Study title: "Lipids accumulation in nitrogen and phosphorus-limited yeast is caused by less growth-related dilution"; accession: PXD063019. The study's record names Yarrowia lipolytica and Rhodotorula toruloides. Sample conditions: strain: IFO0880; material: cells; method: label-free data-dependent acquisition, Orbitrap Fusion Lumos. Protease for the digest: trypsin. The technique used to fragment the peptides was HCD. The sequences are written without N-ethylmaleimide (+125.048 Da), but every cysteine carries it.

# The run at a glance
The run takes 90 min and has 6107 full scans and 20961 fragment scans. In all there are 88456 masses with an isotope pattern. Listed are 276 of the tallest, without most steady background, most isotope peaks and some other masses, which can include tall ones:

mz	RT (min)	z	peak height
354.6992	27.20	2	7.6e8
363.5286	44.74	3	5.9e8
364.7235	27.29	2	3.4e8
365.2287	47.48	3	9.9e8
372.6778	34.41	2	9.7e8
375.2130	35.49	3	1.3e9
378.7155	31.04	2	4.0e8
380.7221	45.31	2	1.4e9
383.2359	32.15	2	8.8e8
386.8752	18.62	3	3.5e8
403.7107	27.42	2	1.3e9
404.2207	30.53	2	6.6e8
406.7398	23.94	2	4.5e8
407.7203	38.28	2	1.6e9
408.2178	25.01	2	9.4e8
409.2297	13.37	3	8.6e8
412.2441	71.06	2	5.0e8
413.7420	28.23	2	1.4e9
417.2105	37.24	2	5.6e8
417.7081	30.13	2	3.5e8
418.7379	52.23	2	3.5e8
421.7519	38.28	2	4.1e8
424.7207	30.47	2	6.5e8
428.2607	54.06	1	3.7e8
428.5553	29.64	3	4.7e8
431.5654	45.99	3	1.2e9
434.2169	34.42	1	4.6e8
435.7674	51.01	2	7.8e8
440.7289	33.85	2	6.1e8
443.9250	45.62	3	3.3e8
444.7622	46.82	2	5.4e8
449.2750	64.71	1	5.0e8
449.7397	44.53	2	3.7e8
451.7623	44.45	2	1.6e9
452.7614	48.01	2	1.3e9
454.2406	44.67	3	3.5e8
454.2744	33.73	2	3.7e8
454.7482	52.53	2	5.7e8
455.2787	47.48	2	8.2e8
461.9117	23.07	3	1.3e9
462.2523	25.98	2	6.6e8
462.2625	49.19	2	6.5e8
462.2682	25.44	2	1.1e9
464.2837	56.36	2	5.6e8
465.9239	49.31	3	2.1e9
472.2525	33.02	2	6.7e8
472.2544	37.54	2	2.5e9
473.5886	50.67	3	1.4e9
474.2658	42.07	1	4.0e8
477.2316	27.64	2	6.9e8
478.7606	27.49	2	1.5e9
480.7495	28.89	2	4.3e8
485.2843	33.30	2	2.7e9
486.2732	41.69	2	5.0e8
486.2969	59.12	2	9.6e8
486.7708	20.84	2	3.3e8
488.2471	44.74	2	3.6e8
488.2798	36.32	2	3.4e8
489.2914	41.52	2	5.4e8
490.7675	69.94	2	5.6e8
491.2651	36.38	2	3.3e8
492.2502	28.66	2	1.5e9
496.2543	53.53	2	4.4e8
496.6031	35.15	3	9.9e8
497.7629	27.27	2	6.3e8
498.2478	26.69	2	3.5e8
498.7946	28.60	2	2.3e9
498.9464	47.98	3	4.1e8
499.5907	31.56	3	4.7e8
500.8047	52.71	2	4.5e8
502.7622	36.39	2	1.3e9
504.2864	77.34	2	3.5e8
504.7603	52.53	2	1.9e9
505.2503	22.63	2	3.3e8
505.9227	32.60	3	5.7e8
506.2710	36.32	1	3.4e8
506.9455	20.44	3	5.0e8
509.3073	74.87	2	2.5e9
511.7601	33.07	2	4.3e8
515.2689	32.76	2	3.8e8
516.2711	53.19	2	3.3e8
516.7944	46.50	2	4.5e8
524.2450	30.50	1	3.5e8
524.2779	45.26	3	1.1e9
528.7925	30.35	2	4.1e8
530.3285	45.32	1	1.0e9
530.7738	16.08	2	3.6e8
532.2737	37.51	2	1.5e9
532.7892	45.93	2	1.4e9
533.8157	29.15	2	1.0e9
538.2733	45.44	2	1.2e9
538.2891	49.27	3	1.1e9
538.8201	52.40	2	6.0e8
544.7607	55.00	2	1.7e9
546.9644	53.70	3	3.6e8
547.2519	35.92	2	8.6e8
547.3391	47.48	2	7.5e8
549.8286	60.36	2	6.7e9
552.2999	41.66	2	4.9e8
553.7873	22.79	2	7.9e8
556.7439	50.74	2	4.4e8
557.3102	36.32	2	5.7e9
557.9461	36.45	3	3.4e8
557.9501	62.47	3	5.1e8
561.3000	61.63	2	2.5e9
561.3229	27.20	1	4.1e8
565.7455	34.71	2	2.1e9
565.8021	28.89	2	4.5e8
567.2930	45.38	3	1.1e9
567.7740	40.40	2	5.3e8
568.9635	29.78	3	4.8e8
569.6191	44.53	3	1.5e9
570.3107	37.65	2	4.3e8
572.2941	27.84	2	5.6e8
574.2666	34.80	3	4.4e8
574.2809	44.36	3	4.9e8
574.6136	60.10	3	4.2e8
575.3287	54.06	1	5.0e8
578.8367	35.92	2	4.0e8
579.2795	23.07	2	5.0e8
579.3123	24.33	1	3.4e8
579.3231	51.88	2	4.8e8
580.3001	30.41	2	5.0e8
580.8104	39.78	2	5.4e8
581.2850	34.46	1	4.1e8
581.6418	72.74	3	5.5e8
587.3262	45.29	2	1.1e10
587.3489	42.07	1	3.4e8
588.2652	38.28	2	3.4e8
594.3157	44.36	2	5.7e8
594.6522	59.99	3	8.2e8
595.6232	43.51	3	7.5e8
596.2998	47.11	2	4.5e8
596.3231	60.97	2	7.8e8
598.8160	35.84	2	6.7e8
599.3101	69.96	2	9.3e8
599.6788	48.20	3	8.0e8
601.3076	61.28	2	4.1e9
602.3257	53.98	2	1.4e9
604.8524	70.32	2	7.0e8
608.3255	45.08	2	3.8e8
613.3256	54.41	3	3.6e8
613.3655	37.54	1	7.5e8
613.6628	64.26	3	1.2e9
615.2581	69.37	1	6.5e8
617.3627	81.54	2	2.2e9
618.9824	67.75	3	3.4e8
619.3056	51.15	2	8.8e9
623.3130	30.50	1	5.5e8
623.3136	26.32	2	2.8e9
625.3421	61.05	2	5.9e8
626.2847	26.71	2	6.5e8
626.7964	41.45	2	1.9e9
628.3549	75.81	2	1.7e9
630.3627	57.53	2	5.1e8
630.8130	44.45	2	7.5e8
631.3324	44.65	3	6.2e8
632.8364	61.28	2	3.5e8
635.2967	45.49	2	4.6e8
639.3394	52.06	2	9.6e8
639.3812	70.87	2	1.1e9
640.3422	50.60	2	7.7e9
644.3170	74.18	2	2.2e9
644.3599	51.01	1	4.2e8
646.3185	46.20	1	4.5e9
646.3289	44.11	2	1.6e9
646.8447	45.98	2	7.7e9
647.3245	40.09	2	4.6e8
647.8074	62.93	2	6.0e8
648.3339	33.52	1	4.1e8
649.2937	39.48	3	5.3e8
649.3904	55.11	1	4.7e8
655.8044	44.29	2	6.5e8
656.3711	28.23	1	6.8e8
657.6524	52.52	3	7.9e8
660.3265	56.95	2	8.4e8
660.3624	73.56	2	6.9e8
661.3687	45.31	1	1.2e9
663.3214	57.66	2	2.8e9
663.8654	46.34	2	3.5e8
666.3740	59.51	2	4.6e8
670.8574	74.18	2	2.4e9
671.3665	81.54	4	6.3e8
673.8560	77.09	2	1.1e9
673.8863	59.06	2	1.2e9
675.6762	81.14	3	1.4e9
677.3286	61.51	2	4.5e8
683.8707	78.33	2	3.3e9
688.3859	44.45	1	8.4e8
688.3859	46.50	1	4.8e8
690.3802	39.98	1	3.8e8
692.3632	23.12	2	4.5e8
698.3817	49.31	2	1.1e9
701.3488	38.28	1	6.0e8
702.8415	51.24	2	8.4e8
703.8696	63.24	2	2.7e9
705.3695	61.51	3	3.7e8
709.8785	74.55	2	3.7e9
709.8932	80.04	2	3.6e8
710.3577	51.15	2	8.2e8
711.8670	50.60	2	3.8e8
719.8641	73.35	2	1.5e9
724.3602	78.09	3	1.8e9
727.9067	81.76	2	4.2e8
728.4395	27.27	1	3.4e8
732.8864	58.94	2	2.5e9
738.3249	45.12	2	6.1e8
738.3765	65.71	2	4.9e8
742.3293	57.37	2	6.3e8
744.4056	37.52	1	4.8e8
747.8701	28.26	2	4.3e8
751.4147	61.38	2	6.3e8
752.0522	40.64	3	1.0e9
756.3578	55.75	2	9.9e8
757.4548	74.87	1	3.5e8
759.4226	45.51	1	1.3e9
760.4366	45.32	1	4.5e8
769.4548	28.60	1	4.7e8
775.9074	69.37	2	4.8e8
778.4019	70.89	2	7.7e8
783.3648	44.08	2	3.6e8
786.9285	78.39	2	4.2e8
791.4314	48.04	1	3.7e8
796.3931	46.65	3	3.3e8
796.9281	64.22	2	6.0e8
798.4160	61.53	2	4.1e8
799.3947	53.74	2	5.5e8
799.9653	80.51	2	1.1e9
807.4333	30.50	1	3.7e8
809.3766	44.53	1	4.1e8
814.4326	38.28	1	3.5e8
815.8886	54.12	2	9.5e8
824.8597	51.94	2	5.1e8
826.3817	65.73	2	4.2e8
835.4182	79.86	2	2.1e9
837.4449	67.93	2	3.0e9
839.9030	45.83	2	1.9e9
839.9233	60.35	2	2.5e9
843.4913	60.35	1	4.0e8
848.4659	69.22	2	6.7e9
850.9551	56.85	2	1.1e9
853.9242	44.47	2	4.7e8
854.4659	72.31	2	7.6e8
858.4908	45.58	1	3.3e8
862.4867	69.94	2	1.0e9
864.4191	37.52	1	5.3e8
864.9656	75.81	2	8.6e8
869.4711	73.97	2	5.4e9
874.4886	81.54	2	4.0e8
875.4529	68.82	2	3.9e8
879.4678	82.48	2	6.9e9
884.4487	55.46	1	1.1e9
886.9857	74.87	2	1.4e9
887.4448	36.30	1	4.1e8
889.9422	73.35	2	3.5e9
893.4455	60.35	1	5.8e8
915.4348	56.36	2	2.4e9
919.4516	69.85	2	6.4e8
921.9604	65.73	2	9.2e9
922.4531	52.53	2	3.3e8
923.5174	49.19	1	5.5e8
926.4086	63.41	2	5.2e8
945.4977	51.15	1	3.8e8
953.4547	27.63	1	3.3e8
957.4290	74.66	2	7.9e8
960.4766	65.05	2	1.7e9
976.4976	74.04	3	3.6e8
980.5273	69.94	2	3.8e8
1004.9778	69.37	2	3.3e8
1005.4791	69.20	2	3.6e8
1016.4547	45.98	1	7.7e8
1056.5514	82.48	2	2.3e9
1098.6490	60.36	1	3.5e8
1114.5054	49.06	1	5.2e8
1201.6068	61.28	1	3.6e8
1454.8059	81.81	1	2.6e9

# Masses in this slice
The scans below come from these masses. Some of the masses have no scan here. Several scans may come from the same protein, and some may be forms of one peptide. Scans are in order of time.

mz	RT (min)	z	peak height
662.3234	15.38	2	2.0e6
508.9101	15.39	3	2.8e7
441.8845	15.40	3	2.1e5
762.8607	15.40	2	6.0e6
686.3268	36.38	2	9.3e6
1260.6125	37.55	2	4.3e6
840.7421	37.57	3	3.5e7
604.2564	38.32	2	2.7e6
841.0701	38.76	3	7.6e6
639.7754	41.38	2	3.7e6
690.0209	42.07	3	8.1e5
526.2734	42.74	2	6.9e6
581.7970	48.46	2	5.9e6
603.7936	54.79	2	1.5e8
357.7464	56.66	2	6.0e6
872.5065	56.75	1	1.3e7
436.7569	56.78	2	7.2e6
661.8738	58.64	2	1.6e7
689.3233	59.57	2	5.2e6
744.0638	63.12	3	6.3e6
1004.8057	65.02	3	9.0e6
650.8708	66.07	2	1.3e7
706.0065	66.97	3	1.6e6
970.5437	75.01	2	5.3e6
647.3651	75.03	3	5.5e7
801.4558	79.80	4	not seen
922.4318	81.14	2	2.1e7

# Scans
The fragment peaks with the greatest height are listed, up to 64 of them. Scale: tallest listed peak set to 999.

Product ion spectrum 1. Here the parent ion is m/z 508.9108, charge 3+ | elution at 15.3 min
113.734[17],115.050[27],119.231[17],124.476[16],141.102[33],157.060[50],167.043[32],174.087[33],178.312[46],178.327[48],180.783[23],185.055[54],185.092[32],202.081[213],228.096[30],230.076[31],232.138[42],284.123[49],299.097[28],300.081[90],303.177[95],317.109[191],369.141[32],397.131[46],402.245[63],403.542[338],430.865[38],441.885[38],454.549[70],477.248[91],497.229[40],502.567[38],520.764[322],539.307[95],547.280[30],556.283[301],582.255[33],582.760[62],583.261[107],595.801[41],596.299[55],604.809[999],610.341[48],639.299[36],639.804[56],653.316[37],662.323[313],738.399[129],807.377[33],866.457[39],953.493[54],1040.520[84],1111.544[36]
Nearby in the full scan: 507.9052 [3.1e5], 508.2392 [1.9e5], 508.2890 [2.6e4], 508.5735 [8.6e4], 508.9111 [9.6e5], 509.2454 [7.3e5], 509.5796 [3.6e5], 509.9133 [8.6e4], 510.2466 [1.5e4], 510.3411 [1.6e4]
Assignments: 232.138 -> y(2) +GR, 303.177 -> y(3) +A, 402.245 -> y(4) +V, 539.307 -> y(5) +H, 610.341 -> y(6) +A, 738.399 -> y(7) +Q, 866.457 -> y(8) +Q, 953.493 -> y(9) +S, 477.248 -> y(9) 2+, 1040.520 -> y(10) +S, 520.764 -> y(10) 2+, 556.283 -> y(11) 2+ +A, 604.809 -> y(12) 2+ +P, 403.542 -> y(12) 3+, 662.323 -> y(13) 2+ +D, 441.885 -> y(13) 3+, 202.081 -> b(2) +SN, 317.109 -> b(3) +D, 547.280 -> y(11)-H2O 2+, 595.801 -> y(12)-H2O 2+, 596.299 -> y(12)-NH3 2+, 653.316 -> y(13)-H2O 2+, 185.055 -> b(2)-NH3, 299.097 -> b(3)-H2O, 300.081 -> b(3)-NH3, 397.131 -> b(4)-NH3, 174.087 -> a(2), 230.076 -> int(ND), 284.123 -> int(DPA)
Proposed sequence: SNDPASSQQAHVAGR (confidence 98%)
Source protein: DNA damage-inducible protein 1 (FGENESH: predicted gene_1.133, A0A0K3C6L5)

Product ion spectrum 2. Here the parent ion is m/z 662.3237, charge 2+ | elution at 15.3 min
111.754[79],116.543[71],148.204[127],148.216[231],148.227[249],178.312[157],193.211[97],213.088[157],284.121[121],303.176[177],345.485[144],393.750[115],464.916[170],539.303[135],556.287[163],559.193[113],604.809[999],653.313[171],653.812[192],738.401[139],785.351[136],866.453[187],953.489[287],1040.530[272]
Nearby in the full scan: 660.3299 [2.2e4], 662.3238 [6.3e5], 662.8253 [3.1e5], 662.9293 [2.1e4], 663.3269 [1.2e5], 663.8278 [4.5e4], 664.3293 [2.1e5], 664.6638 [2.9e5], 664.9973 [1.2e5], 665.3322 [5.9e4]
Compared with scan 1, the neutral mass is about 201.08 Da lighter. The two peak together, so the shorter may have broken off the longer in the ion source. Shared peaks include scan 1's y(3), y(5), y(7), y(8), y(9), y(10), y(11) 2+ and y(12) 2+.
Assignments: 303.176 -> y(3) +AGR, 539.303 -> y(5) +HV, 738.401 -> y(7) +QA, 866.453 -> y(8) +Q, 953.489 -> y(9) +S, 1040.530 -> y(10) +S, 556.287 -> y(11) 2+ +A, 604.809 -> y(12) 2+ +P, 213.088 -> b(2) +DP, 284.121 -> b(3) +A, 785.351 -> b(8), 653.313 -> parent-H2O 2+, 653.812 -> parent-NH3 2+
Proposed sequence: DPASSQQAHVAGR (confidence 99%)
Source protein: DNA damage-inducible protein 1 (FGENESH: predicted gene_1.133, A0A0K3C6L5)

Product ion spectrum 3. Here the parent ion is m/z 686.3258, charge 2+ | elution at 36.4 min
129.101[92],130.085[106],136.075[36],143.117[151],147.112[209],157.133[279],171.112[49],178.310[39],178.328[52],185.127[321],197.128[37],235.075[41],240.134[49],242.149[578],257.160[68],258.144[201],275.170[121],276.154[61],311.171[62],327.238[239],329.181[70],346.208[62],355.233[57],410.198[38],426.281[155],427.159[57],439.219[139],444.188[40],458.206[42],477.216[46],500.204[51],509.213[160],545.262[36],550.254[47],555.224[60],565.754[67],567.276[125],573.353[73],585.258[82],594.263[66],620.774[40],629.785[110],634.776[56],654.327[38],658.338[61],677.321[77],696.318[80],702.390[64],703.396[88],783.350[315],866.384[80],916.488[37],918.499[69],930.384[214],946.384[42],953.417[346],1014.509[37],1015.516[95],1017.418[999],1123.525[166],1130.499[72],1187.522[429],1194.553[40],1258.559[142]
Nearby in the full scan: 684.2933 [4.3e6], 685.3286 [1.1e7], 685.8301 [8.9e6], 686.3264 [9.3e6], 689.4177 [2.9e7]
Assignments: 147.112 -> y(1) +K, 276.154 -> y(2) +E, 439.219 -> y(3) +Y, 567.276 -> y(4) +Q, 696.318 -> y(5) +E, 783.350 -> y(6) +S, 930.384 -> y(7) +M(+15.99), 1017.418 -> y(8) +S, 509.213 -> y(8) 2+, 1130.499 -> y(9) +L, 565.754 -> y(9) 2+, 1187.522 -> y(10) +G, 594.263 -> y(10) 2+, 1258.559 -> y(11) +A, 629.785 -> y(11) 2+, 185.127 -> b(2) +LA, 242.149 -> b(3) +G, 355.233 -> b(4) +L, 129.101 -> y(1)-H2O, 130.085 -> y(1)-NH3, 258.144 -> y(2)-H2O, 550.254 -> y(4)-NH3, 866.384 -> y(7)-CH4SO, 953.417 -> y(8)-CH4SO, 477.216 -> y(8)-CH4SO 2+, 500.204 -> y(8)-H2O 2+, 1123.525 -> y(10)-CH4SO, 585.258 -> y(10)-H2O 2+, 1194.553 -> y(11)-CH4SO, 620.774 -> y(11)-H2O 2+, 157.133 -> a(2), 327.238 -> a(4), 654.327 -> parent-CH4SO 2+, 677.321 -> parent-H2O 2+, 143.117 -> int(GL-CO), 171.112 -> int(GL), 235.075 -> int(SM(+15.99)), 329.181 -> int(AGLS), 136.075 -> Y immonium
Proposed sequence: LAGLSM(+15.99)SEQYEK (confidence 99%)
Source protein: Integral membrane protein (Rt10032_c09g3839, A0A511KHH3)

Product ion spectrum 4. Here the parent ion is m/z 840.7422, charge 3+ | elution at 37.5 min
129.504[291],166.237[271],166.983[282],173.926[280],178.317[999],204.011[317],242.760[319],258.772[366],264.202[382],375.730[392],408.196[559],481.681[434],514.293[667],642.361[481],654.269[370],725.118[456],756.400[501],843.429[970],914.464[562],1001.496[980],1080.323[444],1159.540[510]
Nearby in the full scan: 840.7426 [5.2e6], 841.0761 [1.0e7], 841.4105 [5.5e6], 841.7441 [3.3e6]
Assignments: 514.293 -> y(4), 642.361 -> y(6) +GA, 756.400 -> y(7) +N, 843.429 -> y(8) +S, 914.464 -> y(9) +A, 1001.496 -> y(10) +S
Proposed sequence: TTTSTPRPSTDSSSLSASNGAPLER (confidence 90%)
Source protein: BY PROTMAP: gi|472585459|gb|EMS23013.1| Usp (Universal stress protein) family protein [Rhodosporidium toruloides NP11] gi|647399427|emb|CDR44189.1| RHTO0S09e01024g1_1 [Rhodosporidium toruloides] (FGENESH: predicted gene_11.294, A0A0K3CMM8)

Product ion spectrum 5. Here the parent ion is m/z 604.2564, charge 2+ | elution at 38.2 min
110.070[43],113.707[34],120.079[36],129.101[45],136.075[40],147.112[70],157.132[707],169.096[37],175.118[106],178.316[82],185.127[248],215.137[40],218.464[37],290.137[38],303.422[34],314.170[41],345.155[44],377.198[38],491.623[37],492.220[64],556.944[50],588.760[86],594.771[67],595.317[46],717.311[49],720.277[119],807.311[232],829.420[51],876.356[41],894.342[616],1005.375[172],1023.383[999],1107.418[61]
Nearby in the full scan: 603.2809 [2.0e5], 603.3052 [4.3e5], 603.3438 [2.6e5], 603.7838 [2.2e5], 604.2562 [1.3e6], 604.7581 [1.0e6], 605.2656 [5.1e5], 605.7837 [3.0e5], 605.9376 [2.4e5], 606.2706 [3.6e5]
Assignments: 175.118 -> y(1) +R, 377.198 -> y(3) +MA, 492.220 -> y(4) +D, 720.277 -> y(5) +C, 807.311 -> y(6) +S, 894.342 -> y(7) +S, 1023.383 -> y(8) +E, 185.127 -> b(2) +AI, 314.170 -> b(3) +E, 1005.375 -> y(8)-H2O, 157.132 -> a(2)
Proposed sequence: AIESSCDMAR (confidence 99%)
Source protein: Ribonucleoside-diphosphate reductase (AAT19DRAFT_11290, A0A2S9ZXT2)

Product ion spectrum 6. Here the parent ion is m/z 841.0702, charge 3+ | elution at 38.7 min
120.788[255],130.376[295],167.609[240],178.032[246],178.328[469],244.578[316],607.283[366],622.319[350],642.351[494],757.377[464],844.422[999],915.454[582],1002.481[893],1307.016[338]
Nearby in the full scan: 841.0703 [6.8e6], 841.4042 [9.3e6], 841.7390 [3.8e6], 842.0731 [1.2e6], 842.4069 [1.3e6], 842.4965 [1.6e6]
Against scan 4, the neutral mass is about 0.98 Da heavier. Recurring here: scan 4's y(6). Moved by the same mass: scan 4's y(7) to 757.377, y(8) to 844.422, y(9) to 915.454, y(10) to 1002.481.
Assignments: 642.351 -> y(6), 757.377 -> y(7) +N(+0.98), 844.422 -> y(8) +S, 915.454 -> y(9) +A, 1002.481 -> y(10) +S
Proposed sequence: TTTSTPRPSTDSSSLSASN(+0.98)GAPLER (confidence 60%) / something unlisted (confidence 40%)
Source protein: BY PROTMAP: gi|472585459|gb|EMS23013.1| Usp (Universal stress protein) family protein [Rhodosporidium toruloides NP11] gi|647399427|emb|CDR44189.1| RHTO0S09e01024g1_1 [Rhodosporidium toruloides] (FGENESH: predicted gene_11.294, A0A0K3CMM8), if the peptide is right

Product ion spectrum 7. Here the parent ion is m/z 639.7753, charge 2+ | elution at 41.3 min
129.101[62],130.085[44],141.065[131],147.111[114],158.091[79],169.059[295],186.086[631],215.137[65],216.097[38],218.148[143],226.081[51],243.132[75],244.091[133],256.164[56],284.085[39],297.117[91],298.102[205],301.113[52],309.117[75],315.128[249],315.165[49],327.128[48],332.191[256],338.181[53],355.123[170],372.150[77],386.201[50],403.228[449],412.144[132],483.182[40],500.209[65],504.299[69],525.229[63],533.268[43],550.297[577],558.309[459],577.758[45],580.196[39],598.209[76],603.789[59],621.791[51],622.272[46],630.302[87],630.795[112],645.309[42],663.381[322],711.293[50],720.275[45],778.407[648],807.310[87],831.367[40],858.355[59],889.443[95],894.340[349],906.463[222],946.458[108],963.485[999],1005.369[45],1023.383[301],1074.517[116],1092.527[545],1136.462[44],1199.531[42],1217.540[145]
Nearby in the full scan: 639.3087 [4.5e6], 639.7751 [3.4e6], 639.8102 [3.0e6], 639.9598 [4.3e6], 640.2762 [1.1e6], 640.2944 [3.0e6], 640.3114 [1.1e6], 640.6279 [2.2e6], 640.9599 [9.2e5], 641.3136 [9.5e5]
Against scan 5, the neutral mass is about 71.04 Da heavier. Shared peaks include scan 5's y(5), y(6), y(7) and y(8). Shifted by that mass: that scan's b(2) to 256.164 (b(3) here).
Assignments: 720.275 -> y(5), 807.310 -> y(6) +S, 894.340 -> y(7) +S, 1023.383 -> y(8) +E, 1136.462 -> y(9) +I, 256.164 -> b(3) +AAI, 158.091 -> y(1)-NH3, 1005.369 -> y(8)-H2O
Proposed sequence: AAIESSCDMAR (confidence 90%)
Source protein: Ribonucleoside-diphosphate reductase (AAT19DRAFT_11290, A0A2S9ZXT2)

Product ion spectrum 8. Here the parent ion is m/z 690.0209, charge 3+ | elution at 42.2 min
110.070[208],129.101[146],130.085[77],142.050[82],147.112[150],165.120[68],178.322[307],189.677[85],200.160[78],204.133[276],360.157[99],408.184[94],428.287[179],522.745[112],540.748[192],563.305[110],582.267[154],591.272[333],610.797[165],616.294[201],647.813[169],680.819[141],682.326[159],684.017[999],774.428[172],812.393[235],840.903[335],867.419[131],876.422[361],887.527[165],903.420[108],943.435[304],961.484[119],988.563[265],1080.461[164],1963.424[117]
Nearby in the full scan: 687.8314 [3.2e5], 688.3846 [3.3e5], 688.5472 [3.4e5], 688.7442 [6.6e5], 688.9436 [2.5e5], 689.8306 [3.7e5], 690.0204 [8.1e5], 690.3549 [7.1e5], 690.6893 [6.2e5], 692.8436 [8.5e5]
Assignments: 147.112 -> y(1) +K, 204.133 -> y(2) +G, 774.428 -> y(8), 988.563 -> y(10) +TL, 943.435 -> b(12), 540.748 -> b(13) 2+ +H, 591.272 -> b(14) 2+ +T, 647.813 -> b(15) 2+ +L, 812.393 -> b(18) 2+ +SLE, 840.903 -> b(19) 2+ +G, 876.422 -> b(20) 2+ +A, 129.101 -> y(1)-H2O, 130.085 -> y(1)-NH3, 582.267 -> b(14)-H2O 2+, 682.326 -> b(16)-H2O 2+, 867.419 -> b(20)-H2O 2+, 684.017 -> parent-H2O 3+, 110.070 -> H immonium
Proposed sequence: RNATGGGSGGAGHTLSLEGALGK (confidence 90%)
Source protein: BY PROTMAP: gi|472587392|gb|EMS24891.1| DNA topoisomerase 2-associated protein PAT1 [Rhodosporidium toruloides NP11] gi|647401322|emb|CDR47487.1| RHTO0S14e04192g1_1 [Rhodosporidium toruloides] (FGENESH: predicted gene_2.669, A0A0K3C7F9)

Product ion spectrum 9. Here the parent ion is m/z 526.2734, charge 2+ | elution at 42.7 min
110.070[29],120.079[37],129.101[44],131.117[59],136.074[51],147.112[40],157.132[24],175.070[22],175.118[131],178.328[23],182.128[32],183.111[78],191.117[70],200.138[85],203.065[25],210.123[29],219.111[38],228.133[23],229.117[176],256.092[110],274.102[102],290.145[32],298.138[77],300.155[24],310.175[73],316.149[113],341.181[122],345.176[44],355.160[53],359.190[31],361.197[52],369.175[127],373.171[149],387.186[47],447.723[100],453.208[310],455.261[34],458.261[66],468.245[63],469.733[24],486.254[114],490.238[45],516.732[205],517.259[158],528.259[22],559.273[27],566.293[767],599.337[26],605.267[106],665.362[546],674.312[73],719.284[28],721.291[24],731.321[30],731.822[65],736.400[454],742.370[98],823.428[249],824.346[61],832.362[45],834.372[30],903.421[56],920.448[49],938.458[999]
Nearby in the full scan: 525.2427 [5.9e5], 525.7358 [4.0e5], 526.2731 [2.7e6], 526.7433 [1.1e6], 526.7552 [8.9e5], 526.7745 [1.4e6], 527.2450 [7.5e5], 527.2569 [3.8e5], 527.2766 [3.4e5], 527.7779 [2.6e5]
Assignments: 175.118 -> y(1) +R, 290.145 -> y(2) +D, 453.208 -> y(3) +Y, 566.293 -> y(4) +I, 665.362 -> y(5) +V, 736.400 -> y(6) +A, 823.428 -> y(7) +S, 938.458 -> y(8) +N(+0.98), 469.733 -> y(8) 2+, 229.117 -> b(2) +LN(+0.98), 316.149 -> b(3) +S, 387.186 -> b(4) +A, 486.254 -> b(5) +V, 599.337 -> b(6) +I, 920.448 -> y(8)-H2O, 298.138 -> b(3)-H2O, 369.175 -> b(4)-H2O, 468.245 -> b(5)-H2O, 359.190 -> a(4), 458.261 -> a(5), 175.070 -> int(N(+0.98)S-CO), 203.065 -> int(N(+0.98)S), 256.092 -> int(N(+0.98)SA-H2O), 274.102 -> int(N(+0.98)SA), 373.171 -> int(N(+0.98)SAV), 136.074 -> Y immonium
Proposed sequence: LN(+0.98)SAVIYDR (confidence 99%)
Source protein: Ribonucleoside-diphosphate reductase (AAT19DRAFT_11290, A0A2S9ZXT2)

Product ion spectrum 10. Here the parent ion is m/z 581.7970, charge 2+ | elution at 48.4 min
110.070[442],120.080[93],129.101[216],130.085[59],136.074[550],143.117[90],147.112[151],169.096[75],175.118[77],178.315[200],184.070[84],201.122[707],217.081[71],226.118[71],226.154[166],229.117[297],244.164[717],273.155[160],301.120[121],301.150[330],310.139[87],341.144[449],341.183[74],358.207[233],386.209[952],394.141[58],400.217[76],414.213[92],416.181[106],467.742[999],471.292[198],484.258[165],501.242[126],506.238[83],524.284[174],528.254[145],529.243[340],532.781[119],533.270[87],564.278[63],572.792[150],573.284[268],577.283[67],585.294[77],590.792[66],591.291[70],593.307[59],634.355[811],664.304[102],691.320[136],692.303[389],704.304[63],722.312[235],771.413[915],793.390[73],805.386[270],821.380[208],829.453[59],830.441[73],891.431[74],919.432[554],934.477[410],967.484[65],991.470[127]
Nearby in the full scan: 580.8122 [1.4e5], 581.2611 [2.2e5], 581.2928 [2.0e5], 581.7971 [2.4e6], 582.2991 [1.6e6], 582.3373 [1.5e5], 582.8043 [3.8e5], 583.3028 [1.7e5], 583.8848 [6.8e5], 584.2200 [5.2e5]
Assignments: 147.112 -> y(1) +K, 244.164 -> y(2) +P, 358.207 -> y(3) +N, 471.292 -> y(4) +I, 634.355 -> y(5) +Y, 771.413 -> y(6) +H, 386.209 -> y(6) 2+, 934.477 -> y(7) +Y, 467.742 -> y(7) 2+, 524.284 -> y(8) 2+ +L, 229.117 -> b(2) +DL, 529.243 -> b(4) +YH, 692.303 -> b(5) +Y, 805.386 -> b(6) +I, 919.432 -> b(7) +N, 129.101 -> y(1)-H2O, 130.085 -> y(1)-NH3, 226.154 -> y(2)-H2O, 341.183 -> y(3)-NH3, 201.122 -> a(2), 501.242 -> a(4), 664.304 -> a(5), 891.431 -> a(7), 572.792 -> parent-H2O 2+, 573.284 -> parent-NH3 2+, 414.213 -> int(LYH), 528.254 -> int(HYIN), 110.070 -> H immonium, 136.074 -> Y immonium
Proposed sequence: DLYHYINPK (confidence 99%)
Source protein: Ribonucleoside-diphosphate reductase (AAT19DRAFT_11290, A0A2S9ZXT2)

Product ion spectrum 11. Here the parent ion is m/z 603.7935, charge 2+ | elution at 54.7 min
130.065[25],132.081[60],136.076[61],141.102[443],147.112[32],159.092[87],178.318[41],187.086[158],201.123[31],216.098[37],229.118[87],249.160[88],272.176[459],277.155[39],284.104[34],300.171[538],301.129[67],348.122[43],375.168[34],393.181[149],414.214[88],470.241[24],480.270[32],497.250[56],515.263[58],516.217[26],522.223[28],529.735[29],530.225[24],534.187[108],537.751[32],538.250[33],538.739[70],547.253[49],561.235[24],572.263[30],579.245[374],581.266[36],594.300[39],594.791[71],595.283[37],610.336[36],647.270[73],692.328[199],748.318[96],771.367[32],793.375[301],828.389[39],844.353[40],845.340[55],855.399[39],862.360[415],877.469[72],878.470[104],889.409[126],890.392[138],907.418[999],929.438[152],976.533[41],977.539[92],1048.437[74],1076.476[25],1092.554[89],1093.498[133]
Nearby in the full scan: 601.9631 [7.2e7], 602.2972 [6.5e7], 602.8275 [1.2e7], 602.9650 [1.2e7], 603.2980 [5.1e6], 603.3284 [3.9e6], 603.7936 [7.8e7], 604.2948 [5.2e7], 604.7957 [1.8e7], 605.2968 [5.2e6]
Assignments: 147.112 -> y(1) +K, 561.235 -> y(4) +DCA, 771.367 -> y(6) +PI, 828.389 -> y(7) +G, 929.438 -> y(8) +T, 277.155 -> b(2) +LY, 201.123 -> y(2)-NH3, 537.751 -> y(9)-H2O 2+, 538.250 -> y(9)-NH3 2+, 249.160 -> a(2), 594.300 -> parent-H2O 2+, 594.791 -> parent-NH3 2+, 136.076 -> Y immonium
Proposed sequence: LYTGPIDCAK as its M+1 isotope (confidence 30%) / something unlisted (confidence 70%)
Source protein: BY PROTMAP: gi|472580548|gb|EMS18340.1| mitochondrial carrier protein [Rhodosporidium toruloides NP11] gi|647401884|emb|CDR48239.1| RHTO0S16e04258g1_1 [Rhodosporidium toruloides] (FGENESH: predicted gene_12.73, A0A0K3CMX3), if the peptide is right

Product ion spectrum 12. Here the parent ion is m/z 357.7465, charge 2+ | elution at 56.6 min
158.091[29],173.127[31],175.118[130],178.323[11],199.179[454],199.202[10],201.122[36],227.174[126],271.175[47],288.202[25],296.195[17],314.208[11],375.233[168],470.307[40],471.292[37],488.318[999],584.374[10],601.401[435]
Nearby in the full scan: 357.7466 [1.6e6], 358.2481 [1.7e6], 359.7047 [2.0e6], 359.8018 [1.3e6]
Assignments: 488.318 -> y(5), 601.401 -> y(6) +L, 227.174 -> b(2) +IL, 201.122 -> y(2)-NH3, 271.175 -> y(3)-H2O, 471.292 -> y(5)-NH3, 584.374 -> y(6)-NH3, 199.179 -> a(2)
Proposed sequence: ILAKAAK (confidence 50%) / something unlisted (confidence 50%)
Source protein: 3-methyl-2-oxobutanoate hydroxymethyltransferase (Rt10032_c05g2434, A0A511KDG9), if the peptide is right

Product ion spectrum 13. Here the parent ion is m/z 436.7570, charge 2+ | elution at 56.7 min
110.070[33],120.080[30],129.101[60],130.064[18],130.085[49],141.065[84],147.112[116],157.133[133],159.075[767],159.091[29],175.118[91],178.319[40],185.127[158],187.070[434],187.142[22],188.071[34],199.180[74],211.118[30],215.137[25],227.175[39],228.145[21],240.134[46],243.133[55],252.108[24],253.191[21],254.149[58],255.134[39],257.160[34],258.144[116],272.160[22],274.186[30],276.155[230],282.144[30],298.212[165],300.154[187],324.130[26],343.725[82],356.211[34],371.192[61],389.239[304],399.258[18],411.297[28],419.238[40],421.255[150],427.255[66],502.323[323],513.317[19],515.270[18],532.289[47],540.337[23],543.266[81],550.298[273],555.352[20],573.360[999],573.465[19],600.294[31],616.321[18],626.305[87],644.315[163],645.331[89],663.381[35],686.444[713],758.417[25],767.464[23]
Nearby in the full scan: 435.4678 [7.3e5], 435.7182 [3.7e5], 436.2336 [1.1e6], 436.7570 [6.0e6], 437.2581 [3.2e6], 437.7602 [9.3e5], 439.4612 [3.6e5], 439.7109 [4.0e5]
Assignments: 147.112 -> y(1) +K, 276.155 -> y(2) +E, 389.239 -> y(3) +I, 502.323 -> y(4) +I, 573.360 -> y(5) +A, 686.444 -> y(6) +L, 343.725 -> y(6) 2+, 187.070 -> b(2) +DA, 300.154 -> b(3) +L, 371.192 -> b(4) +A, 129.101 -> y(1)-H2O, 130.085 -> y(1)-NH3, 258.144 -> y(2)-H2O, 555.352 -> y(5)-H2O, 282.144 -> b(3)-H2O, 159.075 -> a(2), 272.160 -> a(3), 157.133 -> int(AL-CO), 185.127 -> int(AL), 199.180 -> int(II-CO), 215.137 -> int(IE-CO), 227.175 -> int(II), 243.133 -> int(IE), 298.212 -> int(LAI), 411.297 -> int(LAII), 427.255 -> int(AIIE)
Proposed sequence: DALAIIEK (confidence 99%)
Source protein: BY PROTMAP: gi|472587392|gb|EMS24891.1| DNA topoisomerase 2-associated protein PAT1 [Rhodosporidium toruloides NP11] gi|647401322|emb|CDR47487.1| RHTO0S14e04192g1_1 [Rhodosporidium toruloides] (FGENESH: predicted gene_2.669, A0A0K3C7F9)

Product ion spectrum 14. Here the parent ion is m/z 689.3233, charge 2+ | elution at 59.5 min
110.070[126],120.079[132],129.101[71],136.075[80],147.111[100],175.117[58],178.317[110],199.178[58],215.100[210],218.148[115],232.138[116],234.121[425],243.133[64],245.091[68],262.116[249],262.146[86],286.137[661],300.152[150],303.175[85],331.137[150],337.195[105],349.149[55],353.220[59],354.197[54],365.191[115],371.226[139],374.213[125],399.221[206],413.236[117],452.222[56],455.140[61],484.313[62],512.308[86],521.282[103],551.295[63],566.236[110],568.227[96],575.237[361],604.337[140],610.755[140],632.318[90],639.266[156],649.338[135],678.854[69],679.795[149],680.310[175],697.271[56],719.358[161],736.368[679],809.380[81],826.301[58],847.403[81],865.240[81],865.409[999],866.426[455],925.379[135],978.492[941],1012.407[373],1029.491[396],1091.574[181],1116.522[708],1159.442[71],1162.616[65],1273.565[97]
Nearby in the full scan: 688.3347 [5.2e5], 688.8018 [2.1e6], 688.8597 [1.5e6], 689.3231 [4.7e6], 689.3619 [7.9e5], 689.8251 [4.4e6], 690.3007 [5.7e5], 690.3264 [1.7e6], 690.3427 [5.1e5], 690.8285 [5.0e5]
Assignments: 175.117 -> y(1) +R, 262.146 -> y(2) +S, 604.337 -> y(5) +TQI, 719.358 -> y(6) +D, 866.426 -> y(7) +F, 1029.491 -> y(8) +Y, 1116.522 -> y(9) +S, 262.116 -> b(2) +NF, 349.149 -> b(3) +S, 245.091 -> b(2)-NH3, 331.137 -> b(3)-H2O, 234.121 -> a(2), 680.310 -> parent-H2O 2+, 120.079 -> F immonium, 136.075 -> Y immonium
Proposed sequence: NFSYFDTQISR (confidence 99%)
Source protein: catalase (FGENESH: predicted gene_10.46, A0A0K3CK84)

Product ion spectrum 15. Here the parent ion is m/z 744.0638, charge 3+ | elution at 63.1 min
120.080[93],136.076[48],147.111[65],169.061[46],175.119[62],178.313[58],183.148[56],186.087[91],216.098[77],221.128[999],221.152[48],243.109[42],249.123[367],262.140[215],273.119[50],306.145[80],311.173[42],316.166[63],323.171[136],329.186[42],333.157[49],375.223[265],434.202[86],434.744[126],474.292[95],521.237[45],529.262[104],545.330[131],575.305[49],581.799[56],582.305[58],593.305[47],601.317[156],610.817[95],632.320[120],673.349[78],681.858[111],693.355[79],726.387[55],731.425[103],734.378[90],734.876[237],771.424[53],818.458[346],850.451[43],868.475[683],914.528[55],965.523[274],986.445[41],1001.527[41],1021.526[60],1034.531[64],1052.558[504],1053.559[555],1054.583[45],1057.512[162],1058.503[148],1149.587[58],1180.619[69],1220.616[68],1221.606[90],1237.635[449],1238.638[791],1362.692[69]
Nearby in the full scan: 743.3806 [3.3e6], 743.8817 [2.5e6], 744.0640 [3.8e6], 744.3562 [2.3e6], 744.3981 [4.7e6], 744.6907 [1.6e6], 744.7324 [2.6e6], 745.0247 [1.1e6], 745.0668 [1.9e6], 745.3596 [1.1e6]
Assignments: 147.111 -> y(1) +K, 601.317 -> y(5), 771.424 -> y(7) +GI, 868.475 -> y(8) +P, 434.744 -> y(8) 2+, 216.098 -> b(2) +NT, 329.186 -> b(3) +I, 1021.526 -> b(10), 1149.587 -> b(11) +Q, 575.305 -> b(11) 2+, 632.320 -> b(12) 2+ +N, 1362.692 -> b(13) +V, 681.858 -> b(13) 2+, 850.451 -> y(8)-H2O, 311.173 -> b(3)-H2O, 673.349 -> b(13)-NH3 2+
Proposed sequence: NTIIAHNGSIQNVPGIPDELK (confidence 90%)
Source protein: Ribonucleoside-diphosphate reductase (AAT19DRAFT_11290, A0A2S9ZXT2)

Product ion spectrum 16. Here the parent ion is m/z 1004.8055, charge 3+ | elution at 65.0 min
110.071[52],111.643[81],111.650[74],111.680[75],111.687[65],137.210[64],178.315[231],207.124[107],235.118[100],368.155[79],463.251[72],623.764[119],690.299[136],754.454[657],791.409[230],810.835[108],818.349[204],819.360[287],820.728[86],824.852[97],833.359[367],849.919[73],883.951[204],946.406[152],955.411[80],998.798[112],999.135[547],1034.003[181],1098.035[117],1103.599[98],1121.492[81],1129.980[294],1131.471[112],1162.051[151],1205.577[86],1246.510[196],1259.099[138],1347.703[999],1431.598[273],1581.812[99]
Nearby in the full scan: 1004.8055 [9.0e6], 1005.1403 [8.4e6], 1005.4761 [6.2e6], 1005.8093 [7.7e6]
Assignments: 754.454 -> y(7), 1347.703 -> y(12), 1581.812 -> y(14) +PH, 791.409 -> y(14) 2+, 883.951 -> y(16) 2+ +AN, 1034.003 -> y(19) 2+ +GQD, 1098.035 -> y(20) 2+ +Q, 1162.051 -> y(21) 2+ +Q, 1259.099 -> y(23) 2+ +GH, 368.155 -> b(3) +(-17.03)-QQQ, 690.299 -> b(6) +QGH, 818.349 -> b(7) +Q, 946.406 -> b(8) +Q, 1246.510 -> b(11) +GQD, 623.764 -> b(11) 2+, 1431.598 -> b(13) +AN, 833.359 -> b(15) 2+ +PH, 955.411 -> b(17) 2+ +PF, 1129.980 -> b(20) 2+ +FSD, 824.852 -> b(15)-NH3 2+, 998.798 -> parent-H2O 3+, 999.135 -> parent-NH3 3+, 207.124 -> int(PH-CO), 235.118 -> int(PH), 110.071 -> H immonium
Proposed sequence: (-17.03)-QQQQGHQQGQDANPHPFFSDPAILNAR (confidence 90%)
Source protein: CCR4-NOT transcription complex subunit 4 (AAT19DRAFT_13089, A0A2T0ADJ2)

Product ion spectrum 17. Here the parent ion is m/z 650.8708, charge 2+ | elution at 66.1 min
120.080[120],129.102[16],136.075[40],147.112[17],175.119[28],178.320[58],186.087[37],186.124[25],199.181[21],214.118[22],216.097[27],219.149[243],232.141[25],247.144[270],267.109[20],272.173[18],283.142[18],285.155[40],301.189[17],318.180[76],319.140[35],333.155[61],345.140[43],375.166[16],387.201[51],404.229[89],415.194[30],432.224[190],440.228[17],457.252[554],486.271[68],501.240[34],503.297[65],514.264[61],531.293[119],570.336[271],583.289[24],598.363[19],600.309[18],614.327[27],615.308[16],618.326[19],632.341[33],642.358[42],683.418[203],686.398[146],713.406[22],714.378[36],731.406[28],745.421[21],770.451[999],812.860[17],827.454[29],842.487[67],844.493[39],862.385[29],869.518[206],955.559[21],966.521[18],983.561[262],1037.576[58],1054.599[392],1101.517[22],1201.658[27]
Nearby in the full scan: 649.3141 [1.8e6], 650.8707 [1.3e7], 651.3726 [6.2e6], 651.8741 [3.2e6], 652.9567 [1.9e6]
Assignments: 175.119 -> y(1) +R, 232.141 -> y(2) +G, 457.252 -> y(4) +PQ, 570.336 -> y(5) +L, 683.418 -> y(6) +L, 770.451 -> y(7) +S, 869.518 -> y(8) +V, 983.561 -> y(9) +N, 1054.599 -> y(10) +A, 1201.658 -> y(11) +F, 247.144 -> b(2) +VF, 318.180 -> b(3) +A, 432.224 -> b(4) +N, 531.293 -> b(5) +V, 618.326 -> b(6) +S, 731.406 -> b(7) +L, 844.493 -> b(8) +L, 440.228 -> y(4)-NH3, 1037.576 -> y(10)-NH3, 415.194 -> b(4)-NH3, 514.264 -> b(5)-NH3, 600.309 -> b(6)-H2O, 714.378 -> b(7)-NH3, 219.149 -> a(2), 404.229 -> a(4), 503.297 -> a(5), 642.358 -> parent-NH3 2+, 186.087 -> int(AN), 186.124 -> int(NV-CO), 214.118 -> int(NV), 283.142 -> int(PQG), 285.155 -> int(ANV), 333.155 -> int(FAN), 120.080 -> F immonium
Proposed sequence: VFANVSLLPQGR (confidence 99%)
Source protein: Protein HGH1 homolog (Rt10032_c01g0103, A0A511K7W4)

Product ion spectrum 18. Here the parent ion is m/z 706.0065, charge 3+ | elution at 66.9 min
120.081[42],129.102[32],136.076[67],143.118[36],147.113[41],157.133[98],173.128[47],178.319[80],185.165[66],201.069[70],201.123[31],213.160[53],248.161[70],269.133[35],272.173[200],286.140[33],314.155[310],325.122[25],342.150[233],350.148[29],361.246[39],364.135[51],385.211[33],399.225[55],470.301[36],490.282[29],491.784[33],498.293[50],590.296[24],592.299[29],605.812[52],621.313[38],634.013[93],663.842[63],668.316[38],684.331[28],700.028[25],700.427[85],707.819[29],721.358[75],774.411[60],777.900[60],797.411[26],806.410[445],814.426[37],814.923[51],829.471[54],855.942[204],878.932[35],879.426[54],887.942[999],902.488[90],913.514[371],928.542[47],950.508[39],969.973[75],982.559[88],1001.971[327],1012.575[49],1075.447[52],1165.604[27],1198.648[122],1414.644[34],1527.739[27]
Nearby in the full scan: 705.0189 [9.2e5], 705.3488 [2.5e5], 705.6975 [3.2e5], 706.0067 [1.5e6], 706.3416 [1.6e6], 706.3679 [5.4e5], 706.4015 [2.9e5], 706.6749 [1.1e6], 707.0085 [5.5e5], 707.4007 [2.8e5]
Assignments: 147.113 -> y(1) +K, 248.161 -> y(2) +T, 361.246 -> y(3) +I, 700.427 -> y(6) +PIE, 829.471 -> y(7) +E, 928.542 -> y(8) +V, 663.842 -> y(11) 2+ +M(+15.99)NH, 721.358 -> y(12) 2+ +D, 777.900 -> y(13) 2+ +L, 806.410 -> y(14) 2+ +G, 887.942 -> y(15) 2+ +Y, 592.299 -> y(15) 3+, 1001.971 -> y(16) 2+ +C, 668.316 -> y(16) 3+, 342.150 -> b(2) +LC, 129.102 -> y(1)-H2O, 774.411 -> y(14)-CH4SO 2+, 797.411 -> y(14)-H2O 2+, 855.942 -> y(15)-CH4SO 2+, 878.932 -> y(15)-H2O 2+, 879.426 -> y(15)-NH3 2+, 969.973 -> y(16)-CH4SO 2+, 314.155 -> a(2), 286.140 -> int(GLD), 136.076 -> Y immonium
Proposed sequence: LCYGLDM(+15.99)NHVEPIEITK (confidence 99%)
Source protein: Ribonucleoside-diphosphate reductase (AAT19DRAFT_11290, A0A2S9ZXT2)

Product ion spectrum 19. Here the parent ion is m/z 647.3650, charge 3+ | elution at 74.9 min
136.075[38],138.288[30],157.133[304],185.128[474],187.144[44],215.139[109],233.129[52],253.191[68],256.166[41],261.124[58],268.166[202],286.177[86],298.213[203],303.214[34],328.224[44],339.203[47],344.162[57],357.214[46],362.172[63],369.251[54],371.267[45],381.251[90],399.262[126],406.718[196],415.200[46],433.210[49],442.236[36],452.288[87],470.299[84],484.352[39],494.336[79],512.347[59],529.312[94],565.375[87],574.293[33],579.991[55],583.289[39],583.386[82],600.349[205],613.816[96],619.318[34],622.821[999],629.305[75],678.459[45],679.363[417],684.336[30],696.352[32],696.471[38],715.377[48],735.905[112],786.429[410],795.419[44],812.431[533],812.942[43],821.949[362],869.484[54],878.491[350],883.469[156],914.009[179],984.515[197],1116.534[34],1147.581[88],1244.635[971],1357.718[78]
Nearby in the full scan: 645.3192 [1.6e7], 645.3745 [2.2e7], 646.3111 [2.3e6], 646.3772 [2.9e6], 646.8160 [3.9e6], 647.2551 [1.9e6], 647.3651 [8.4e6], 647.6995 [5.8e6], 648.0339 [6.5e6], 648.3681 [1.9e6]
Assignments: 303.214 -> y(2) +RK, 529.312 -> y(4) +PE, 600.349 -> y(5) +A, 715.377 -> y(6) +D, 812.431 -> y(7) +P, 406.718 -> y(7) 2+, 883.469 -> y(8) +A, 442.236 -> y(8) 2+, 984.515 -> y(9) +T, 1147.581 -> y(10) +Y, 574.293 -> y(10) 2+, 1244.635 -> y(11) +P, 622.821 -> y(11) 2+, 1357.718 -> y(12) +L, 679.363 -> y(12) 2+, 735.905 -> y(13) 2+ +L, 786.429 -> y(14) 2+ +T, 821.949 -> y(15) 2+ +A, 878.491 -> y(16) 2+ +L, 914.009 -> y(17) 2+ +A, 185.128 -> b(2) +IA, 298.213 -> b(3) +L, 369.251 -> b(4) +A, 470.299 -> b(5) +T, 583.386 -> b(6) +L, 696.471 -> b(7) +L, 613.816 -> y(11)-H2O 2+, 812.942 -> y(15)-H2O 2+, 869.484 -> y(16)-H2O 2+, 452.288 -> b(5)-H2O, 565.375 -> b(6)-H2O, 678.459 -> b(7)-H2O, 157.133 -> a(2), 187.144 -> int(TL-CO), 215.139 -> int(TL), 233.129 -> int(PY-CO), 256.166 -> int(ALA), 261.124 -> int(PY), 268.166 -> int(LAT-H2O), 286.177 -> int(LAT), 328.224 -> int(TLL), 344.162 -> int(PYT-H2O), 357.214 -> int(ALAT), 362.172 -> int(PYT), 399.262 -> int(LATL), 433.210 -> int(PYTA), 136.075 -> Y immonium
Proposed sequence: IALATLLPYTAPDAPERK (confidence 99%)
Source protein: Protein HGH1 homolog (Rt10032_c01g0103, A0A511K7W4)

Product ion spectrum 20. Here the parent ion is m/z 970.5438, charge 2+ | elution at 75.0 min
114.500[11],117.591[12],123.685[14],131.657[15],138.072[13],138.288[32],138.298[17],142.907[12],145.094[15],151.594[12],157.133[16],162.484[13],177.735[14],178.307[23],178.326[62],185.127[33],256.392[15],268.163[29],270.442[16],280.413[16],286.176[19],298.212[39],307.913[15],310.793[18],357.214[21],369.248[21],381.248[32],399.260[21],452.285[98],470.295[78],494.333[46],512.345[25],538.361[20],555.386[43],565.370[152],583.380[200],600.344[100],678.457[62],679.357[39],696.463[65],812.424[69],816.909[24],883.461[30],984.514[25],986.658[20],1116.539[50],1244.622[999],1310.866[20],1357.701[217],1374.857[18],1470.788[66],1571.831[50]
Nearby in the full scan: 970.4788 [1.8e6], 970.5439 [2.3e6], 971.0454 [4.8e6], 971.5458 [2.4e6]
Same neutral mass as scan 19, in a different charge state and at about the same time. Recurring here: that scan's b(7), y(5), y(7), y(8), y(9), y(11), y(12) and y(12) 2+.
Assignments: 600.344 -> y(5), 812.424 -> y(7) +PD, 883.461 -> y(8) +A, 984.514 -> y(9) +T, 1244.622 -> y(11) +PY, 1357.701 -> y(12) +L, 679.357 -> y(12) 2+, 1470.788 -> y(13) +L, 1571.831 -> y(14) +T, 185.127 -> b(2) +IA, 298.212 -> b(3) +L, 369.248 -> b(4) +A, 470.295 -> b(5) +T, 583.380 -> b(6) +L, 696.463 -> b(7) +L, 452.285 -> b(5)-H2O, 565.370 -> b(6)-H2O, 678.457 -> b(7)-H2O, 157.133 -> a(2), 555.386 -> a(6), 268.163 -> int(LAT-H2O), 286.176 -> int(LAT), 357.214 -> int(ALAT), 399.260 -> int(LATL)
Proposed sequence: IALATLLPYTAPDAPERK (confidence 99%)
Source protein: Protein HGH1 homolog (Rt10032_c01g0103, A0A511K7W4)

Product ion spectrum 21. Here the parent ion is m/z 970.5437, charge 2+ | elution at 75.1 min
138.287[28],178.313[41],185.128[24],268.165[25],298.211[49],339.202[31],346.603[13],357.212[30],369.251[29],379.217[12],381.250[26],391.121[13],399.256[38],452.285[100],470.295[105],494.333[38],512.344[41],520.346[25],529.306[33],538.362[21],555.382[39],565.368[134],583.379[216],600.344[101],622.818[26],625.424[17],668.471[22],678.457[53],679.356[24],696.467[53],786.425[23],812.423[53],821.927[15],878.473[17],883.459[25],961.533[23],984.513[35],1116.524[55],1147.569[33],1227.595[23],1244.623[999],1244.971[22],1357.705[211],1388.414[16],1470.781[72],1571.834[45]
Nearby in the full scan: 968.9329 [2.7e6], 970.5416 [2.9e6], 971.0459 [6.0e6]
The same precursor as scan 20 and at about the same time. Recurring here: scan 20's y(7), y(8), y(9), y(11), y(12), y(12) 2+, y(13) and y(14).
Assignments: 529.306 -> y(4), 600.344 -> y(5) +A, 812.423 -> y(7) +PD, 883.459 -> y(8) +A, 984.513 -> y(9) +T, 1147.569 -> y(10) +Y, 1244.623 -> y(11) +P, 622.818 -> y(11) 2+, 1357.705 -> y(12) +L, 679.356 -> y(12) 2+, 1470.781 -> y(13) +L, 1571.834 -> y(14) +T, 786.425 -> y(14) 2+, 185.128 -> b(2) +IA, 298.211 -> b(3) +L, 369.251 -> b(4) +A, 470.295 -> b(5) +T, 583.379 -> b(6) +L, 696.467 -> b(7) +L, 1227.595 -> y(11)-NH3, 452.285 -> b(5)-H2O, 565.368 -> b(6)-H2O, 678.457 -> b(7)-H2O, 555.382 -> a(6), 668.471 -> a(7), 961.533 -> parent-H2O 2+, 357.212 -> int(ALAT), 399.256 -> int(LATL)
Proposed sequence: IALATLLPYTAPDAPERK (confidence 99%)
Source protein: Protein HGH1 homolog (Rt10032_c01g0103, A0A511K7W4)

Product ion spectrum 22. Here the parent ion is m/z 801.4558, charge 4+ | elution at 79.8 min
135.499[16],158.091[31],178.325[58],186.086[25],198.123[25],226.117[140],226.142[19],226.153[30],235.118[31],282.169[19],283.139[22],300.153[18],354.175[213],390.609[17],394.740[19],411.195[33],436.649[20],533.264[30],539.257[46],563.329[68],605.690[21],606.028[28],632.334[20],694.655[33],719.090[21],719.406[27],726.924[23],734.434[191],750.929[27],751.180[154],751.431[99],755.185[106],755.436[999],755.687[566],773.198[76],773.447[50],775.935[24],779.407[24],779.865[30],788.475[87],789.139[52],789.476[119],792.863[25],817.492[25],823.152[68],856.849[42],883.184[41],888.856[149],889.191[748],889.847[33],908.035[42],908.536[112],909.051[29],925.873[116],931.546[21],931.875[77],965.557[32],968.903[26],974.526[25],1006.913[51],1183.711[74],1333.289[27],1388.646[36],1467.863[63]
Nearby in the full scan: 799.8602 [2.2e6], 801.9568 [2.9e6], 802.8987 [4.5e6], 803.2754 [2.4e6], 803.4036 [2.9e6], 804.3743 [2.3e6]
Assignments: 563.329 -> y(5), 282.169 -> y(5) 2+, 788.475 -> y(7) +PK, 394.740 -> y(7) 2+, 1467.863 -> y(14), 734.434 -> y(14) 2+, 908.035 -> y(17) 2+ +PHL, 605.690 -> y(17) 3+, 719.090 -> y(20) 3+ +ILN, 789.139 -> y(22) 3+ +PI, 888.856 -> y(25) 3+ +PTT, 931.546 -> y(26) 3+ +Q, 755.185 -> y(28) 4+ +PQ, 186.086 -> b(2) +NA, 283.139 -> b(3) +P, 411.195 -> b(4) +Q, 539.257 -> b(5) +Q, 158.091 -> a(2), 606.028 -> y(17) 3+ isotope, 789.476 -> y(22) 3+ isotope
Proposed sequence: NAPQQPTTPIILNPHLPPLSATLPKPPPPR (confidence 90%)
Source protein: CCR4-NOT transcription complex subunit 4 (AAT19DRAFT_13089, A0A2T0ADJ2)

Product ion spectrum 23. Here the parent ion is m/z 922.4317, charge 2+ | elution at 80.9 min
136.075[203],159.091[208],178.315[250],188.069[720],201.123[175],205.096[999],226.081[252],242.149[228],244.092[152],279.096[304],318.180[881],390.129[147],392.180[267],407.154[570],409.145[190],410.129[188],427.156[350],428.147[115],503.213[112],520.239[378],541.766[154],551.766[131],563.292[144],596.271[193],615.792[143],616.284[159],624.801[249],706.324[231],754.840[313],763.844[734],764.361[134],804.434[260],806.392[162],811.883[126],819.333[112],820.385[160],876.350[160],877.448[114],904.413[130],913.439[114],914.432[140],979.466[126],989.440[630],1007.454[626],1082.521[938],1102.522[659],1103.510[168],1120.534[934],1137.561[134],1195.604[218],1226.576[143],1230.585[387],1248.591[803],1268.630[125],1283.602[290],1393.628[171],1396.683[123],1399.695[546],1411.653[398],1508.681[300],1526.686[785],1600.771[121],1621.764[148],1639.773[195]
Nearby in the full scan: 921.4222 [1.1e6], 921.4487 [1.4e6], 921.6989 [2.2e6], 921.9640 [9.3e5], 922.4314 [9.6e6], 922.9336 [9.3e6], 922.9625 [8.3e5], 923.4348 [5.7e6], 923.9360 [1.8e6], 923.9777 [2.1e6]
Assignments: 205.096 -> y(1) +W, 318.180 -> y(2) +L, 596.271 -> y(4) +YD, 1399.695 -> y(12), 1600.771 -> y(15) +GGS, 244.092 -> b(2) +EN, 1007.454 -> b(11), 1120.534 -> b(12) +L, 1248.591 -> b(13) +Q, 624.801 -> b(13) 2+, 1411.653 -> b(14) +Y, 706.324 -> b(14) 2+, 1526.686 -> b(15) +D, 763.844 -> b(15) 2+, 1639.773 -> b(16) +L, 820.385 -> b(16) 2+, 226.081 -> b(2)-H2O, 427.156 -> b(5)-H2O, 819.333 -> b(9)-H2O, 876.350 -> b(10)-H2O, 989.440 -> b(11)-H2O, 1102.522 -> b(12)-H2O, 1103.510 -> b(12)-NH3, 551.766 -> b(12)-H2O 2+, 1230.585 -> b(13)-H2O, 615.792 -> b(13)-H2O 2+, 616.284 -> b(13)-NH3 2+, 1508.681 -> b(15)-H2O, 754.840 -> b(15)-H2O 2+, 1621.764 -> b(16)-H2O, 242.149 -> int(LQ), 279.096 -> int(YD), 392.180 -> int(YDL), 407.154 -> int(QYD), 520.239 -> int(LQYD), 563.292 -> int(PASHGL), 136.075 -> Y immonium, 159.091 -> W immonium
Proposed sequence: ENGGSPASHGLLQYDLW (confidence 99%)
Source protein: Ribonucleoside-diphosphate reductase (AAT19DRAFT_11290, A0A2S9ZXT2)

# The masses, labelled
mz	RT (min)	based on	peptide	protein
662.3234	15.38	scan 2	DPASSQQAHVAGR	DNA damage-inducible protein 1 (A0A0K3C6L5)
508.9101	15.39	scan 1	SNDPASSQQAHVAGR	DNA damage-inducible protein 1 (A0A0K3C6L5)
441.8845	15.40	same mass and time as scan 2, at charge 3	DPASSQQAHVAGR	DNA damage-inducible protein 1 (A0A0K3C6L5)
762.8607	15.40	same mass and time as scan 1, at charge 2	SNDPASSQQAHVAGR	DNA damage-inducible protein 1 (A0A0K3C6L5)
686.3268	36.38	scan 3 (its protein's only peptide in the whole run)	LAGLSM(+15.99)SEQYEK	Integral membrane protein (A0A511KHH3) (rests on one peptide)
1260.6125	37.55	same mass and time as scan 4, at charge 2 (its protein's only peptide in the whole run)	TTTSTPRPSTDSSSLSASNGAPLER	BY PROTMAP: gi|472585459|gb|EMS23013.1| Usp (Universal stress protein) family protein [Rhodosporidium toruloides NP11] gi|647399427|emb|CDR44189.1| RHTO0S09e01024g1_1 [Rhodosporidium toruloides] (A0A0K3CMM8) (rests on one peptide)
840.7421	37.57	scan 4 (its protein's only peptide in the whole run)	TTTSTPRPSTDSSSLSASNGAPLER	BY PROTMAP: gi|472585459|gb|EMS23013.1| Usp (Universal stress protein) family protein [Rhodosporidium toruloides NP11] gi|647399427|emb|CDR44189.1| RHTO0S09e01024g1_1 [Rhodosporidium toruloides] (A0A0K3CMM8) (rests on one peptide)
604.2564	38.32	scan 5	AIESSCDMAR	Ribonucleoside-diphosphate reductase (A0A2S9ZXT2)
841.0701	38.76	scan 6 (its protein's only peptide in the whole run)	TTTSTPRPSTDSSSLSASN(+0.98)GAPLER (uncertain)	BY PROTMAP: gi|472585459|gb|EMS23013.1| Usp (Universal stress protein) family protein [Rhodosporidium toruloides NP11] gi|647399427|emb|CDR44189.1| RHTO0S09e01024g1_1 [Rhodosporidium toruloides] (A0A0K3CMM8), if the peptide is right (rests on one peptide)
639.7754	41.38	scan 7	AAIESSCDMAR	Ribonucleoside-diphosphate reductase (A0A2S9ZXT2)
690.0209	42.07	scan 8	RNATGGGSGGAGHTLSLEGALGK	BY PROTMAP: gi|472587392|gb|EMS24891.1| DNA topoisomerase 2-associated protein PAT1 [Rhodosporidium toruloides NP11] gi|647401322|emb|CDR47487.1| RHTO0S14e04192g1_1 [Rhodosporidium toruloides] (A0A0K3C7F9)
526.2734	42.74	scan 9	LN(+0.98)SAVIYDR	Ribonucleoside-diphosphate reductase (A0A2S9ZXT2)
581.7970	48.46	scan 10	DLYHYINPK	Ribonucleoside-diphosphate reductase (A0A2S9ZXT2)
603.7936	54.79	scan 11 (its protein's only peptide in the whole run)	LYTGPIDCAK as its M+1 isotope (only a guess)	BY PROTMAP: gi|472580548|gb|EMS18340.1| mitochondrial carrier protein [Rhodosporidium toruloides NP11] gi|647401884|emb|CDR48239.1| RHTO0S16e04258g1_1 [Rhodosporidium toruloides] (A0A0K3CMX3), if the peptide is right (rests on one peptide)
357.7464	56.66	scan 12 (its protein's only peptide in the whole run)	ILAKAAK (only a guess)	3-methyl-2-oxobutanoate hydroxymethyltransferase (A0A511KDG9), if the peptide is right (rests on one peptide)
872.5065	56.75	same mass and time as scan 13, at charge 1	DALAIIEK	BY PROTMAP: gi|472587392|gb|EMS24891.1| DNA topoisomerase 2-associated protein PAT1 [Rhodosporidium toruloides NP11] gi|647401322|emb|CDR47487.1| RHTO0S14e04192g1_1 [Rhodosporidium toruloides] (A0A0K3C7F9)
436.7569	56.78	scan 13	DALAIIEK	BY PROTMAP: gi|472587392|gb|EMS24891.1| DNA topoisomerase 2-associated protein PAT1 [Rhodosporidium toruloides NP11] gi|647401322|emb|CDR47487.1| RHTO0S14e04192g1_1 [Rhodosporidium toruloides] (A0A0K3C7F9)
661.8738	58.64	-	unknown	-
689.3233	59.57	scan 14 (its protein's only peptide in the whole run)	NFSYFDTQISR	catalase (A0A0K3CK84) (rests on one peptide)
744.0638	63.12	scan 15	NTIIAHNGSIQNVPGIPDELK	Ribonucleoside-diphosphate reductase (A0A2S9ZXT2)
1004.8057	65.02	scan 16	(-17.03)-QQQQGHQQGQDANPHPFFSDPAILNAR	CCR4-NOT transcription complex subunit 4 (A0A2T0ADJ2)
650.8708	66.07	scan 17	VFANVSLLPQGR	Protein HGH1 homolog (A0A511K7W4)
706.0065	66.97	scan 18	LCYGLDM(+15.99)NHVEPIEITK	Ribonucleoside-diphosphate reductase (A0A2S9ZXT2)
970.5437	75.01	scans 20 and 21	IALATLLPYTAPDAPERK	Protein HGH1 homolog (A0A511K7W4)
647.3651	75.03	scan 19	IALATLLPYTAPDAPERK	Protein HGH1 homolog (A0A511K7W4)
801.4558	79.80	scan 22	NAPQQPTTPIILNPHLPPLSATLPKPPPPR	CCR4-NOT transcription complex subunit 4 (A0A2T0ADJ2)
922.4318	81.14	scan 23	ENGGSPASHGLLQYDLW	Ribonucleoside-diphosphate reductase (A0A2S9ZXT2)

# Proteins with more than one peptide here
- Scans 1 and 2: 2 peptides of DNA damage-inducible protein 1 (FGENESH: predicted gene_1.133, A0A0K3C6L5). These scans cover residues 75-89 of its 453 residues.
- Scans 5, 7, 9, 10, 15, 18 and 23: 7 peptides of Ribonucleoside-diphosphate reductase (AAT19DRAFT_11290, A0A2S9ZXT2). These scans cover residues 26-42, 101-109, 132-140, 538-548, 566-582 and 668-688 of its 932 residues.
- Scans 8 and 13: 2 peptides of BY PROTMAP: gi|472587392|gb|EMS24891.1| DNA topoisomerase 2-associated protein PAT1 [Rhodosporidium toruloides NP11] gi|647401322|emb|CDR47487.1| RHTO0S14e04192g1_1 [Rhodosporidium toruloides] (FGENESH: predicted gene_2.669, A0A0K3C7F9). These scans cover residues 535-557 and 656-663 of its 1023 residues.
- Scans 16 and 22: 2 peptides of CCR4-NOT transcription complex subunit 4 (AAT19DRAFT_13089, A0A2T0ADJ2). These scans cover residues 460-489 and 929-955 of its 1042 residues.
- Scans 17, 19, 20 and 21: 2 peptides of Protein HGH1 homolog (Rt10032_c01g0103, A0A511K7W4). These scans cover residues 26-43 and 185-196 of its 449 residues.